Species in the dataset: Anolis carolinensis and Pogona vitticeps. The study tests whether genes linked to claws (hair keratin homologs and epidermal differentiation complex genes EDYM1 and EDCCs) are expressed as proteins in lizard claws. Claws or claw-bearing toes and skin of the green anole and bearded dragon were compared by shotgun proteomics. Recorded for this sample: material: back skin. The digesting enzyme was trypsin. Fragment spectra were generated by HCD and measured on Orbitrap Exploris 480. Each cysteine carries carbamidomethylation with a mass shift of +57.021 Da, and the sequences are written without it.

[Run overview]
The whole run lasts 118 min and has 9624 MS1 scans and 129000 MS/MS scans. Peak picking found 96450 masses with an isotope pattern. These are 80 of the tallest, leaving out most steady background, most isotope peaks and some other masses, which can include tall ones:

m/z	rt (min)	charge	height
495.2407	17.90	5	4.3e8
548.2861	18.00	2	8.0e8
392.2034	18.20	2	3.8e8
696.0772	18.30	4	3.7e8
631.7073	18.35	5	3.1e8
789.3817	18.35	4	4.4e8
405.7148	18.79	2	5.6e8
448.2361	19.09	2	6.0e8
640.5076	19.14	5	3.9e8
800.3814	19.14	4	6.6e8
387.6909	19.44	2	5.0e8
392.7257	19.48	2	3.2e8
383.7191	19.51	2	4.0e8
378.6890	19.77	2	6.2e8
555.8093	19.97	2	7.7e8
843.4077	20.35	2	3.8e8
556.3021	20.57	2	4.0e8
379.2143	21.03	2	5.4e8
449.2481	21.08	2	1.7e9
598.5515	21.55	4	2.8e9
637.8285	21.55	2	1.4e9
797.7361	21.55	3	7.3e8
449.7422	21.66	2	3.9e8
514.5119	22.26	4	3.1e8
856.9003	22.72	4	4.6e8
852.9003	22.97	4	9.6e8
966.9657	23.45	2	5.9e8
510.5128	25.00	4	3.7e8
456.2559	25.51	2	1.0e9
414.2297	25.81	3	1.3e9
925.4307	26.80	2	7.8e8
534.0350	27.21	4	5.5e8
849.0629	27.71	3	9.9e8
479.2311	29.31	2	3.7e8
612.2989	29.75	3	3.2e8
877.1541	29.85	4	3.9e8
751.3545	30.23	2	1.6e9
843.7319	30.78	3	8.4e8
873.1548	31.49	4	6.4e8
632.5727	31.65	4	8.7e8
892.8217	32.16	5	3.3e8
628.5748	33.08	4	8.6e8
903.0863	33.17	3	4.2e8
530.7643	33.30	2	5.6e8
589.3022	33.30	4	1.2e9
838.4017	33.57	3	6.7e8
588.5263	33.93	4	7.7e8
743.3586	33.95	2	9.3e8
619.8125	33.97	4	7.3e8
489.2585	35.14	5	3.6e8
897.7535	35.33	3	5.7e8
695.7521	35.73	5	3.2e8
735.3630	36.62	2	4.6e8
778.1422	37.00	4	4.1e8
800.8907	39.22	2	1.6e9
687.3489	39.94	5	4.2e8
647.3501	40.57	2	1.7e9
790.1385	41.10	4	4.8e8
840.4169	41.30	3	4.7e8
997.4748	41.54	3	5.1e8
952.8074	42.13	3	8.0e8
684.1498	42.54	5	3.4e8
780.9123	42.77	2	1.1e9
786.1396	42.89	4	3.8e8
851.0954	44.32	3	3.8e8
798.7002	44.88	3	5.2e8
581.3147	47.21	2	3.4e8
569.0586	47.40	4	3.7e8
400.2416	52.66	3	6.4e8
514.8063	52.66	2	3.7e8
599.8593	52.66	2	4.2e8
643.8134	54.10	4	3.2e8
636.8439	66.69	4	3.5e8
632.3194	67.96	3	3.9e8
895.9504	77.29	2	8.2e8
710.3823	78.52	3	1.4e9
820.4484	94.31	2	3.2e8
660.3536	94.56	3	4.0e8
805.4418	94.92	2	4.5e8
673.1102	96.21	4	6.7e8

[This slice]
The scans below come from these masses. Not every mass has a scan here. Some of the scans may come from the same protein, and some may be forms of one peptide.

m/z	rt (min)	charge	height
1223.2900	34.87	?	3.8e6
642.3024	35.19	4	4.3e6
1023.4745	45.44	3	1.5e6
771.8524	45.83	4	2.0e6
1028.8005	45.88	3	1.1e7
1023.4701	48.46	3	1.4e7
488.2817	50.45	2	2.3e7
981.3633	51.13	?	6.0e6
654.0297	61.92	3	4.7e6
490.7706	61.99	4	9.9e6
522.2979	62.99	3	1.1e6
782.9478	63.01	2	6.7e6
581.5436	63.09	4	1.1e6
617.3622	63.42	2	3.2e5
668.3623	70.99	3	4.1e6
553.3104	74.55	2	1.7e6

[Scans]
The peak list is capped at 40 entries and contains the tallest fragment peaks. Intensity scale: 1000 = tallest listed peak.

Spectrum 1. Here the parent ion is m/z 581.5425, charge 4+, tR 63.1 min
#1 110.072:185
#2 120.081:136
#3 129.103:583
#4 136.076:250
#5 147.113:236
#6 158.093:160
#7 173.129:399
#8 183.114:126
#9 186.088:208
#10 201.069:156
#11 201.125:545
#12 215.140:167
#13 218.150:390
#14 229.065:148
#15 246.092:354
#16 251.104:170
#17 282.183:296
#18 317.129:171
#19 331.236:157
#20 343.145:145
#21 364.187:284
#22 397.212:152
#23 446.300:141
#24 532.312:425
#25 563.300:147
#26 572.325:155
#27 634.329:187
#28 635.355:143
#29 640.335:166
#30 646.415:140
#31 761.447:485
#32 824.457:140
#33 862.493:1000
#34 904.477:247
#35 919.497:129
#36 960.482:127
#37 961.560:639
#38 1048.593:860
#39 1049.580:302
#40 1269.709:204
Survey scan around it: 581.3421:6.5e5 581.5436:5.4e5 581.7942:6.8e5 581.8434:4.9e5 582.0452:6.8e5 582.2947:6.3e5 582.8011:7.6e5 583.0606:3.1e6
Explained peaks:
147.11	y1
218.15	y2
532.31	y5
1269.71	y11
635.36	y11++
824.46	y14++
904.48	y15++
246.09	b2
317.13	b3
129.10	y1-H2O
201.13	y2-NH3
229.07	b2-NH3
110.07	imm H
Best match: MNAAQCLQHPWLNNLADKAK [very likely, 90%]
Further peaks fit a co-eluting peptide: ISVTDTVSVLK, charge 2, m/z 581.34; its peaks: y4 446.30, y6 646.42, y7 761.45, y8 862.49, y9 961.56, y10 1048.59

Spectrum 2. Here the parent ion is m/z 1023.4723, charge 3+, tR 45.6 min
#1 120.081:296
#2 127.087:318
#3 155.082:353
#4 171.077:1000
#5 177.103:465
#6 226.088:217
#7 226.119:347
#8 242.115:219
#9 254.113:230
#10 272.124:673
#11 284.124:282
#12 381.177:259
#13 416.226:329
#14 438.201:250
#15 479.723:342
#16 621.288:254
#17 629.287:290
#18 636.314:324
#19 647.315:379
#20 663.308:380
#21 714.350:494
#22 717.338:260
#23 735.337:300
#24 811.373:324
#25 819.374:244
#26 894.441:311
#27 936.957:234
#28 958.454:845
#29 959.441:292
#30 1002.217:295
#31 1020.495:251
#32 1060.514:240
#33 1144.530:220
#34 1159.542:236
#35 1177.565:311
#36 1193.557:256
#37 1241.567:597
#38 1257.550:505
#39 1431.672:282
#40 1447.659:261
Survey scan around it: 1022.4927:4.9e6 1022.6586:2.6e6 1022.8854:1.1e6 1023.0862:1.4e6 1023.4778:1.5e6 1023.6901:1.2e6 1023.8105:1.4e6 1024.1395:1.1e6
Explained peaks:
717.34	y7
958.45	y10
479.72	y10++
1241.57	y13
621.29	y13++
819.37	y17++
171.08	b2
284.12	b3
438.20	b5
663.31	b8
1431.67	b16
894.44	y10-CH4SO
1177.57	y13-CH4SO
226.12	int PGA
242.12	int P[Oxidation]GA
381.18	int P[Oxidation]P[Oxidation]GP
120.08	imm F
Best match: GP[Oxidation]P[Oxidation]GPPGAPGPQGFQGPP[Oxidation]GEPGEP[Oxidation]GASGPM[Oxidation]GPR [long shot, 15%]; or GP[Oxidation]P[Oxidation]GPPGAP[Oxidation]GPQGFQGPPGEPGEP[Oxidation]GASGPM[Oxidation]GPR [long shot, 10%]; or other [likely, 75%]
The fragments leave the site open.

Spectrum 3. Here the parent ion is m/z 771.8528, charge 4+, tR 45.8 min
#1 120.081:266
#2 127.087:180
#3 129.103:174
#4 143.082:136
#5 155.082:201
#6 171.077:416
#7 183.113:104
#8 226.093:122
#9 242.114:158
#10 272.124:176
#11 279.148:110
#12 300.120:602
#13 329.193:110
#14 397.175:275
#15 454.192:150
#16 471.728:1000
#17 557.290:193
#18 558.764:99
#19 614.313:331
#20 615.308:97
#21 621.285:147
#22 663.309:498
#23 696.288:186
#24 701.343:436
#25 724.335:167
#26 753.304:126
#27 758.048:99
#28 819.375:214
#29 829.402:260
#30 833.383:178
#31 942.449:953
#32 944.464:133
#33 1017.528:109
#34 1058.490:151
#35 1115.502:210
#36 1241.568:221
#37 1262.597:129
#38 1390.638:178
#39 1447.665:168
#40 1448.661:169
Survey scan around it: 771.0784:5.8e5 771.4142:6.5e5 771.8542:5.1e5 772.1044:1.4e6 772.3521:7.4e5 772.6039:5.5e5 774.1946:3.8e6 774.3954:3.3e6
Explained peaks:
329.19	y3
557.29	y5
279.15	y5++
614.31	y6
701.34	y7
829.40	y9
942.45	y10
471.73	y10++
1241.57	y13
621.29	y13++
819.38	y17++
155.08	b2
663.31	b8
833.38	b10
1058.49	b12
1115.50	b13
1262.60	b14
1390.64	b15
1447.67	b16
127.09	a2
143.08	int P[Oxidation]G-CO
171.08	int P[Oxidation]G
242.11	int P[Oxidation]GA
300.12	int P[Oxidation]GE
397.18	int PP[Oxidation]GE
120.08	imm F
1448.66	b16 iso1
Best match: GPP[Oxidation]GPP[Oxidation]GAP[Oxidation]GPQGFQGPP[Oxidation]GEP[Oxidation]GEP[Oxidation]GASGPMGPR [long shot, 30%]; or other [likely, 70%]

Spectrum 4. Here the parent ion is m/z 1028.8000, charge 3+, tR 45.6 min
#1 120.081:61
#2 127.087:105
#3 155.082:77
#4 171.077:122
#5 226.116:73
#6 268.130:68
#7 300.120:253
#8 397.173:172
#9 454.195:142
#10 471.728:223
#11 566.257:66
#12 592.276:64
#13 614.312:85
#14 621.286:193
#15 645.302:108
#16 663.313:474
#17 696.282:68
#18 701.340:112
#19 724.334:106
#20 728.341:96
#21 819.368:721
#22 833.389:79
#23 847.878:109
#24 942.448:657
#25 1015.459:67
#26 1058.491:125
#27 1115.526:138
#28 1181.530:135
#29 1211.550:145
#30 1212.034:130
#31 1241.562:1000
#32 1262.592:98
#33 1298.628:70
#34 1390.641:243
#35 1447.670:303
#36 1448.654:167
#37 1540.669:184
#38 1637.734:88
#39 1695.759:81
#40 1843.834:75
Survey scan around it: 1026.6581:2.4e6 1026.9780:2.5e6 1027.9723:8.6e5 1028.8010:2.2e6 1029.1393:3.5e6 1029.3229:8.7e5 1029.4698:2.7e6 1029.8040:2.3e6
Explained peaks:
614.31	y6
701.34	y7
942.45	y10
471.73	y10++
1241.56	y13
621.29	y13++
1540.67	y16
1637.73	y17
819.37	y17++
847.88	y18++
1211.55	y25++
155.08	b2
268.13	b3
592.28	b7
663.31	b8
833.39	b10
1058.49	b12
1115.53	b13
1262.59	b14
1390.64	b15
1447.67	b16
1843.83	b20
645.30	b8-H2O
127.09	a2
171.08	int P[Oxidation]G
300.12	int P[Oxidation]GE
397.17	int PP[Oxidation]GE
120.08	imm F
Best match: GPP[Oxidation]GPP[Oxidation]GAP[Oxidation]GPQGFQGPP[Oxidation]GEP[Oxidation]GEP[Oxidation]GASGPMGPR [long shot, 35%]; or other [likely, 65%]

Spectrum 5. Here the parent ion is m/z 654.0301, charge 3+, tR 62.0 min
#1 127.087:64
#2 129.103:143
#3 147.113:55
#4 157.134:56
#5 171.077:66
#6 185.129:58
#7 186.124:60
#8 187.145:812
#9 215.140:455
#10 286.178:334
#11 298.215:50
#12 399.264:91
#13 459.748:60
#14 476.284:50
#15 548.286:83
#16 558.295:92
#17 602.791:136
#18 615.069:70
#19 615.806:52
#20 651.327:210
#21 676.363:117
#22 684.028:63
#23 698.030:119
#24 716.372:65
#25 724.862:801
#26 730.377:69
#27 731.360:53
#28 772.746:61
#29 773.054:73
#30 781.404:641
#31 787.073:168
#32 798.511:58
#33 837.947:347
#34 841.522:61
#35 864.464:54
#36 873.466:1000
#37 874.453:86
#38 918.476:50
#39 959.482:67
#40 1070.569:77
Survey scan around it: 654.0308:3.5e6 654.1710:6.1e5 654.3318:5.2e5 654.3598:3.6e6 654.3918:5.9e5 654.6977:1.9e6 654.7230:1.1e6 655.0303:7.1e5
Explained peaks:
147.11	y1
476.28	y5
676.36	y7
959.48	y10
558.30	y11++
615.81	y12++
651.33	y13++
724.86	y14++
781.40	y15++
837.95	y16++
873.47	y17++
215.14	b2
286.18	b3
399.26	b4
129.10	y1-H2O
864.46	y17-H2O++
187.15	a2
157.13	int LA-CO
185.13	int LA
186.12	int GK
298.22	int LAL
Best match: TLALLFADRPADAEGSGKK [very likely, 90%]

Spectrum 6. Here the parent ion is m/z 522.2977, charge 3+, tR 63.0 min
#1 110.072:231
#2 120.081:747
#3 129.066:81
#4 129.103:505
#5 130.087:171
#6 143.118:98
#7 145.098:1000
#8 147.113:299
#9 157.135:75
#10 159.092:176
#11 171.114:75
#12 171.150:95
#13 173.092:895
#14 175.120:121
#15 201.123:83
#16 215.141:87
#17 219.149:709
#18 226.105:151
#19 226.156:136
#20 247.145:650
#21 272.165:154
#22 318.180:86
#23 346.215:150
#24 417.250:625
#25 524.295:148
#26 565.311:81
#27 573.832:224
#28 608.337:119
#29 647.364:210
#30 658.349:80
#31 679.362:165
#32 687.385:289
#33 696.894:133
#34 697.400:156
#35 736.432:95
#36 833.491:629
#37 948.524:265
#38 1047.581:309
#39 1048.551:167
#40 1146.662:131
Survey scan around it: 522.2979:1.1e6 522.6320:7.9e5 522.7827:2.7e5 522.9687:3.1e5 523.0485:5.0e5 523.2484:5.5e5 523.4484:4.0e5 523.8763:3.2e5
Explained peaks:
147.11	y1
608.34	y5
736.43	y6
833.49	y7
417.25	y7++
948.52	y8
1047.58	y9
524.30	y9++
1146.66	y10
573.83	y10++
647.36	y11++
696.89	y12++
173.09	b2
272.17	b3
129.10	y1-H2O
130.09	y1-NH3
565.31	y10-NH3++
145.10	a2
143.12	int AV-CO
171.11	int AV
219.15	int VF-CO
226.16	int PK
247.15	int VF
318.18	int AVF
346.22	int VFV
687.39	int PKQSFV
120.08	imm F
697.40	y12++ iso1
Best match: TAVFVVDPKQSFVK [near certain, 99%]

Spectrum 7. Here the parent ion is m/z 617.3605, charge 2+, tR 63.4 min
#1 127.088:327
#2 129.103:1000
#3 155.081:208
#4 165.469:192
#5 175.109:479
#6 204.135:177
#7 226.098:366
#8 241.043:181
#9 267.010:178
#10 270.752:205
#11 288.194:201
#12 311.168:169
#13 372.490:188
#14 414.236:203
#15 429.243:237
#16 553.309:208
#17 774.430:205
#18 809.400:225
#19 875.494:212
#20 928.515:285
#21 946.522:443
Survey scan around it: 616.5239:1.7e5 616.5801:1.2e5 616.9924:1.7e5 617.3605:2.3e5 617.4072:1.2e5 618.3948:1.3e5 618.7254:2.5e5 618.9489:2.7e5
Explained peaks:
175.11	y2
288.19	y3
774.43	b8
875.49	b9
946.52	b10
429.24	b9-H2O++
928.52	b10-H2O
Best match: KITSSGSLTALGV [very likely, 90%]

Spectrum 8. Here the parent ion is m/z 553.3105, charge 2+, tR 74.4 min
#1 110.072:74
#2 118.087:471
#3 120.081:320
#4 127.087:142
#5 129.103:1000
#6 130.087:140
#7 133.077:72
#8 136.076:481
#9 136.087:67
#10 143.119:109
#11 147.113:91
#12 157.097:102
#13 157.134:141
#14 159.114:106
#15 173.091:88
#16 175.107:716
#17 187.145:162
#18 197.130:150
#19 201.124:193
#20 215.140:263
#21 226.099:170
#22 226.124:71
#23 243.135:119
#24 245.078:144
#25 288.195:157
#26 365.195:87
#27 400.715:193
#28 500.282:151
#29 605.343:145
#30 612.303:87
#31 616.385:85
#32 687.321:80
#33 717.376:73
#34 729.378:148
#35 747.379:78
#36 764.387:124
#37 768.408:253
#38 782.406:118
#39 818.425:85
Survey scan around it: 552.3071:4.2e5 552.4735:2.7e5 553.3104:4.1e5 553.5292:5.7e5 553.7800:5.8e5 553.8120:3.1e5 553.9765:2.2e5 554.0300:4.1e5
Against scan 7, the neutral mass is about 128.10 Da lighter. The peaks in common include scan 7's y2 and y3. Moved by the same mass: that scan's b9 to 747.38 (b8 here), b10 to 818.43 (b9 here).
Explained peaks:
118.09	y1
175.11	y2
288.20	y3
215.14	b2
747.38	b8
818.43	b9
157.10	y2-H2O
197.13	b2-H2O
729.38	b8-H2O
187.15	a2
Best match: ITSSGSLTALGV [very likely, 85%]; or other [long shot, 15%]

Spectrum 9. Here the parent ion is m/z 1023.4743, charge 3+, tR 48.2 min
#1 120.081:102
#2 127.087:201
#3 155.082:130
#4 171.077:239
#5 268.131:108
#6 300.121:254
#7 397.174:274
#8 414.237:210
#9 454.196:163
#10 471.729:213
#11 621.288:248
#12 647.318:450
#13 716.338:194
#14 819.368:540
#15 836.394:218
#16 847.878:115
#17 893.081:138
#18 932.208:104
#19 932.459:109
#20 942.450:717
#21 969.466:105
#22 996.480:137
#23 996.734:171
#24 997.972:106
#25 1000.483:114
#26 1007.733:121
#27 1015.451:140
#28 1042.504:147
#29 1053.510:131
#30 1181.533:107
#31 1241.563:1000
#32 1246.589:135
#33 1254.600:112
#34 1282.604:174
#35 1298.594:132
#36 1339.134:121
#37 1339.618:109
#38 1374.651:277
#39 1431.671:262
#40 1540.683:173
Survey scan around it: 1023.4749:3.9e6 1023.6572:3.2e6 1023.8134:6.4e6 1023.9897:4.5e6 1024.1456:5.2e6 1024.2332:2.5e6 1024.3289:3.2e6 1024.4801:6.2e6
Explained peaks:
942.45	y10
471.73	y10++
1241.56	y13
621.29	y13++
1540.68	y16
819.37	y17++
847.88	y18++
155.08	b2
268.13	b3
647.32	b8
1042.50	b12
1246.59	b14
1374.65	b15
1431.67	b16
127.09	a2
171.08	int P[Oxidation]G
300.12	int P[Oxidation]GE
397.17	int PP[Oxidation]GE
120.08	imm F
Best match: GPP[Oxidation]GPPGAP[Oxidation]GPQGFQGPP[Oxidation]GEP[Oxidation]GEP[Oxidation]GASGPMGPR [long shot, 30%]; or GPPGPP[Oxidation]GAP[Oxidation]GPQGFQGPP[Oxidation]GEP[Oxidation]GEP[Oxidation]GASGPMGPR [long shot, 5%]; or other [likely, 65%]
The fragments leave the site open.

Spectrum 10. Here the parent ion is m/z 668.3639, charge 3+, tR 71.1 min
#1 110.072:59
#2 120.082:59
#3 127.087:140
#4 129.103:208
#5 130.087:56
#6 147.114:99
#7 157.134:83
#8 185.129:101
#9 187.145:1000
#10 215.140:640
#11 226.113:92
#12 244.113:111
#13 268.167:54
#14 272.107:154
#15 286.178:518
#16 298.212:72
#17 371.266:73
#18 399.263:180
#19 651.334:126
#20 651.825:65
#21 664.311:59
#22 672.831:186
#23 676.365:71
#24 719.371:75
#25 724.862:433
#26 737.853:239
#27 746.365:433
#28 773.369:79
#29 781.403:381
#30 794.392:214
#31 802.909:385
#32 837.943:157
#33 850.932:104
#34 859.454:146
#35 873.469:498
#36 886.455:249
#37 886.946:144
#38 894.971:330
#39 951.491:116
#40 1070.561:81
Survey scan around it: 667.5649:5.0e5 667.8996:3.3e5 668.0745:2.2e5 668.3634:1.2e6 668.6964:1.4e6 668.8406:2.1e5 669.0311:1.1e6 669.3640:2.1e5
Explained peaks: -
Best match: no reliable match

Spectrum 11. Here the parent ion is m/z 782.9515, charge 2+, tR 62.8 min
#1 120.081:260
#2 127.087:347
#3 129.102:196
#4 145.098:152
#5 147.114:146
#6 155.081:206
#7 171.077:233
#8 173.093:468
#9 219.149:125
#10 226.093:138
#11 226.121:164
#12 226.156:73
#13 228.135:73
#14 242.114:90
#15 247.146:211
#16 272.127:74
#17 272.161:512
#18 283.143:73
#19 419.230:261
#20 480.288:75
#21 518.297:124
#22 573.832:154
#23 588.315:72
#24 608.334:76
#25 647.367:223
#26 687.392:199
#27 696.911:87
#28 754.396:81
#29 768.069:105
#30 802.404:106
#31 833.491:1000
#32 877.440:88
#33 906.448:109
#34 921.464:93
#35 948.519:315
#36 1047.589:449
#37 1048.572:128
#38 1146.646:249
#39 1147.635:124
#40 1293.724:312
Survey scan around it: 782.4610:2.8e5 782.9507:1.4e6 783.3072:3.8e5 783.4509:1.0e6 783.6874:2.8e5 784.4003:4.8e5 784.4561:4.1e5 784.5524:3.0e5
Same neutral mass as scan 6, at another charge and at about the same time. Recurring here: scan 6's b2, b3, y1, y7, y8, y9, y10++ and y11++.
Explained peaks:
147.11	y1
480.29	y4
833.49	y7
948.52	y8
1047.59	y9
573.83	y10++
1293.72	y11
647.37	y11++
173.09	b2
272.16	b3
419.23	b4
518.30	b5
129.10	y1-H2O
155.08	b2-H2O
145.10	a2
219.15	int VF-CO
226.16	int PK
247.15	int VF
588.32	int PKQSF
120.08	imm F
Best match: TAVFVVDPKQSFVK [very likely, 90%]

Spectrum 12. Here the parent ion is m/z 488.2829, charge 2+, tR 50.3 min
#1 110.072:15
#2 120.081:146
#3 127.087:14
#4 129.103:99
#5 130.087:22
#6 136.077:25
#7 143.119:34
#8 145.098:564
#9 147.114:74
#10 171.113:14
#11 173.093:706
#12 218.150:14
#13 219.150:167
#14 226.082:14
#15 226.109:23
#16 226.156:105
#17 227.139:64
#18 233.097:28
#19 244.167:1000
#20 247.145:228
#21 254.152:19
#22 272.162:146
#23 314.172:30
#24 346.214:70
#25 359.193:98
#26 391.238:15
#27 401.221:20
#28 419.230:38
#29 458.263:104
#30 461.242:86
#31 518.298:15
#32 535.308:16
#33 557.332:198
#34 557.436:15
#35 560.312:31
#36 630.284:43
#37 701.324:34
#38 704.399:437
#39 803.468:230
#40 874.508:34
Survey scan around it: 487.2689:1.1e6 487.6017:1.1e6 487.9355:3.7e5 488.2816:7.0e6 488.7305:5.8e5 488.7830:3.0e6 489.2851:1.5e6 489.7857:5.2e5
Against scan 6, the neutral mass is about 589.32 Da lighter. Shared peaks include that scan's b2, b3 and y1. Shifted by that mass: scan 6's y7 to 244.17 (y2 here), y9 to 458.26 (y4 here), y10 to 557.33 (y5 here).
Explained peaks:
147.11	y1
244.17	y2
359.19	y3
458.26	y4
557.33	y5
704.40	y6
803.47	y7
874.51	y8
173.09	b2
272.16	b3
419.23	b4
518.30	b5
129.10	y1-H2O
130.09	y1-NH3
226.16	y2-H2O
227.14	y2-NH3
254.15	b3-H2O
401.22	b4-H2O
145.10	a2
391.24	a4
143.12	int AV-CO
171.11	int AV
219.15	int VF-CO
247.15	int VF
314.17	int VVD
346.21	int VFV
461.24	int FVVD
120.08	imm F
Best match: TAVFVVDPK [near certain, 99%]

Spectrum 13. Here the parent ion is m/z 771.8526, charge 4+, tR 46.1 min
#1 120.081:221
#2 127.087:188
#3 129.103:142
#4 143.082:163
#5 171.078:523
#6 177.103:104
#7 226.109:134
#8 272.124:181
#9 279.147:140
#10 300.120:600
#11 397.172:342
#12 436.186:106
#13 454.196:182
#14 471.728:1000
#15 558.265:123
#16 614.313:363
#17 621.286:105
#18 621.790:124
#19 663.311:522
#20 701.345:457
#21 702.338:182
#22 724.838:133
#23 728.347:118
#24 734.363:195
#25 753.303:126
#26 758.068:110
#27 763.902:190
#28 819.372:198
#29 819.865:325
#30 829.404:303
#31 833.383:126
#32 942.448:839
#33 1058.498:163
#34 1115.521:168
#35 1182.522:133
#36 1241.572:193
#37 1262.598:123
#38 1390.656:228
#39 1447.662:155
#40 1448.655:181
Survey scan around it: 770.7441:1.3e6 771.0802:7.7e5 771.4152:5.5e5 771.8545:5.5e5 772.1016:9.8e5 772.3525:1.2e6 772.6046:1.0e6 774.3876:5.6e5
Explained peaks:
279.15	y5++
614.31	y6
701.35	y7
829.40	y9
942.45	y10
471.73	y10++
1241.57	y13
621.29	y13++
819.37	y17++
171.08	b2
663.31	b8
833.38	b10
1058.50	b12
1115.52	b13
1262.60	b14
1390.66	b15
1447.66	b16
1448.66	y31-H2O++
143.08	a2
300.12	int P[Oxidation]GE
397.17	int PP[Oxidation]GE
120.08	imm F
621.79	y13++ iso1
Best match: GP[Oxidation]PGPP[Oxidation]GAP[Oxidation]GPQGFQGPP[Oxidation]GEP[Oxidation]GEP[Oxidation]GASGPMGPR [long shot, 30%]; or other [likely, 70%]

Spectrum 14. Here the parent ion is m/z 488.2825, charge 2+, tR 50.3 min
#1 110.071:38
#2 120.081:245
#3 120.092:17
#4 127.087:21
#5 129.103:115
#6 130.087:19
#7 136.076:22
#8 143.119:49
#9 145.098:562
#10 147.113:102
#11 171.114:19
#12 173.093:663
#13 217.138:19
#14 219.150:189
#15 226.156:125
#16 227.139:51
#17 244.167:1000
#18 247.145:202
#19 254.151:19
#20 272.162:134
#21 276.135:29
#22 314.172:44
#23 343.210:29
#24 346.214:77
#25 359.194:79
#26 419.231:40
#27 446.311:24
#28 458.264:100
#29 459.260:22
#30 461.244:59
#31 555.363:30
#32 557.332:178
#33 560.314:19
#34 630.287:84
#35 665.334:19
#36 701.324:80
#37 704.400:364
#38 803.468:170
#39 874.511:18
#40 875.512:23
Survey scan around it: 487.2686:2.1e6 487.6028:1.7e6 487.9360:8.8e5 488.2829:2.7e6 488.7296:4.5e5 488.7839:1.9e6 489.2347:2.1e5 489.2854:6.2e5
The same precursor as scan 12 and at about the same time. Recurring here: that scan's y1, y2, y3, y4, y5, y6, y7 and y8.
Explained peaks:
147.11	y1
244.17	y2
359.19	y3
458.26	y4
557.33	y5
704.40	y6
803.47	y7
874.51	y8
173.09	b2
272.16	b3
419.23	b4
129.10	y1-H2O
130.09	y1-NH3
226.16	y2-H2O
227.14	y2-NH3
254.15	b3-H2O
145.10	a2
143.12	int AV-CO
171.11	int AV
219.15	int VF-CO
247.15	int VF
314.17	int VVD
346.21	int VFV
461.24	int FVVD
120.08	imm F
Best match: TAVFVVDPK [near certain, 99%]

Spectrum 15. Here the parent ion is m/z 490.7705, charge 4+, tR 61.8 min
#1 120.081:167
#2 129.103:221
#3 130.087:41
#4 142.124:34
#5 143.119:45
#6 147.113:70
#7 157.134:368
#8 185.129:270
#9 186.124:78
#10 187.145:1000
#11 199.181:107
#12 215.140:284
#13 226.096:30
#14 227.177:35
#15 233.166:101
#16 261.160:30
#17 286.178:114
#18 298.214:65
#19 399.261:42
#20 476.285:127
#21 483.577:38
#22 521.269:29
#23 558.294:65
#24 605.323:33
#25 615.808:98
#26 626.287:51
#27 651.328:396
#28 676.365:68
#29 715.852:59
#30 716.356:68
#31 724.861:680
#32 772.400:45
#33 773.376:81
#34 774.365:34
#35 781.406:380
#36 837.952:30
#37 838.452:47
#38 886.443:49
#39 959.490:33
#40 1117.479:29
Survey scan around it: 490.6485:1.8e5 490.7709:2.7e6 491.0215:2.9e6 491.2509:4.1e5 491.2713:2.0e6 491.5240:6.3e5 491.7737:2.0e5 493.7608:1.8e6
Same neutral mass as scan 5, at another charge and at about the same time. Shared peaks include that scan's y7, y10, y11++, y12++, y13++, y14++, y15++ and y16++.
Explained peaks:
147.11	y1
476.29	y5
605.32	y6
676.37	y7
959.49	y10
558.29	y11++
615.81	y12++
651.33	y13++
724.86	y14++
483.58	y14+++
781.41	y15++
521.27	y15+++
837.95	y16++
215.14	b2
286.18	b3
399.26	b4
129.10	y1-H2O
130.09	y1-NH3
773.38	y8-H2O
774.37	y8-NH3
715.85	y14-H2O++
716.36	y14-NH3++
772.40	y15-H2O++
187.15	a2
157.13	int LA-CO
185.13	int LA
186.12	int GK
199.18	int LL-CO
227.18	int LL
233.17	int LF-CO
261.16	int LF
298.21	int LAL
120.08	imm F
838.45	y16++ iso1
Best match: TLALLFADRPADAEGSGKK [near certain, 99%]

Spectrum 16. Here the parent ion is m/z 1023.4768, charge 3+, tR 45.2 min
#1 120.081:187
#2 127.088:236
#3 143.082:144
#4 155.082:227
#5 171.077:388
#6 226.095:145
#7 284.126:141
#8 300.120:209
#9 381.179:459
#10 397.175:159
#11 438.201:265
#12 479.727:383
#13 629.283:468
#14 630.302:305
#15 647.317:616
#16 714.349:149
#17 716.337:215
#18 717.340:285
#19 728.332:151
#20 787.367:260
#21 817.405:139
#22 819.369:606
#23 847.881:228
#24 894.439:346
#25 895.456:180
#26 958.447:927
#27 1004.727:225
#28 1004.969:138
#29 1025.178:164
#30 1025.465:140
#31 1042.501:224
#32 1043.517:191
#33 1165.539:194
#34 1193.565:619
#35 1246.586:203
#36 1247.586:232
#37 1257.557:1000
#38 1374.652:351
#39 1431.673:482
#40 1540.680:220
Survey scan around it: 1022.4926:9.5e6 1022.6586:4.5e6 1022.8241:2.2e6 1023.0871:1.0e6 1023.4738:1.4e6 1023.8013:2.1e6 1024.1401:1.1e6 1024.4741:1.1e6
Explained peaks:
630.30	y6
717.34	y7
958.45	y10
479.73	y10++
1257.56	y13
629.28	y13++
1540.68	y16
819.37	y17++
847.88	y18++
155.08	b2
647.32	b8
1042.50	b12
1246.59	b14
1374.65	b15
1431.67	b16
1193.57	y13-CH4SO
787.37	y17-CH4SO++
1025.47	b12-NH3
127.09	a2
143.08	int P[Oxidation]G-CO
171.08	int P[Oxidation]G
284.13	int PGE
300.12	int GEP[Oxidation]
381.18	int PPGE
397.18	int PGEP[Oxidation]
120.08	imm F
1247.59	b14 iso1
Best match: GPP[Oxidation]GPPGAP[Oxidation]GPQGFQGPPGEP[Oxidation]GEP[Oxidation]GASGPM[Oxidation]GPR [long shot, 20%]; or GPPGPP[Oxidation]GAP[Oxidation]GPQGFQGPPGEP[Oxidation]GEP[Oxidation]GASGPM[Oxidation]GPR [long shot, 20%]; or other [toss-up, 60%]
The fragments leave the site open.

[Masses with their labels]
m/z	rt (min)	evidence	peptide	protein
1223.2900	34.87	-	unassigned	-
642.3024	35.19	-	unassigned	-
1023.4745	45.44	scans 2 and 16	GPP[Oxidation]GPPGAP[Oxidation]GPQGFQGPPGEP[Oxidation]GEP[Oxidation]GASGPM[Oxidation]GPR (only a guess)	COL1A1, if the peptide is right
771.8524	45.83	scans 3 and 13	GPP[Oxidation]GPP[Oxidation]GAP[Oxidation]GPQGFQGPP[Oxidation]GEP[Oxidation]GEP[Oxidation]GASGPMGPR (only a guess)	COL1A1, if the peptide is right
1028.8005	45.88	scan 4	GPP[Oxidation]GPP[Oxidation]GAP[Oxidation]GPQGFQGPP[Oxidation]GEP[Oxidation]GEP[Oxidation]GASGPMGPR (only a guess)	COL1A1, if the peptide is right
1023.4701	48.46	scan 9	GPP[Oxidation]GPPGAP[Oxidation]GPQGFQGPP[Oxidation]GEP[Oxidation]GEP[Oxidation]GASGPMGPR (only a guess)	COL1A1, if the peptide is right
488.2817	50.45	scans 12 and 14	TAVFVVDPK	Myosin-4-like (A0ABM5FM93)
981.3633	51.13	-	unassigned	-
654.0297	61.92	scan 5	TLALLFADRPADAEGSGKK	Myosin-4-like (A0ABM5FM93)
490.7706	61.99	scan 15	TLALLFADRPADAEGSGKK	Myosin-4-like (A0ABM5FM93)
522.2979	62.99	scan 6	TAVFVVDPKQSFVK	Myosin-4-like (A0ABM5FM93)
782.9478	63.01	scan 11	TAVFVVDPKQSFVK	Myosin-4-like (A0ABM5FM93)
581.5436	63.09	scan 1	MNAAQCLQHPWLNNLADKAK	MYLK2
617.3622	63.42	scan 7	KITSSGSLTALGV	MYLK2
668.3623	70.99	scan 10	unassigned	-
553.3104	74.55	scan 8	ITSSGSLTALGV	MYLK2

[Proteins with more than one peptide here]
- Scans 1, 7 and 8: 3 peptides of Myosin light chain kinase 2, skeletal/cardiac muscle (MYLK2, A0A6J0US14). These scans cover residues 514-533 and 569-581 of its 581 residues.
- Scans 5, 6, 11, 12, 14 and 15: 3 peptides of Myosin-4-like (LOC110075059, A0ABM5FM93). These scans cover residues 36-49 and 620-638 of its 1939 residues.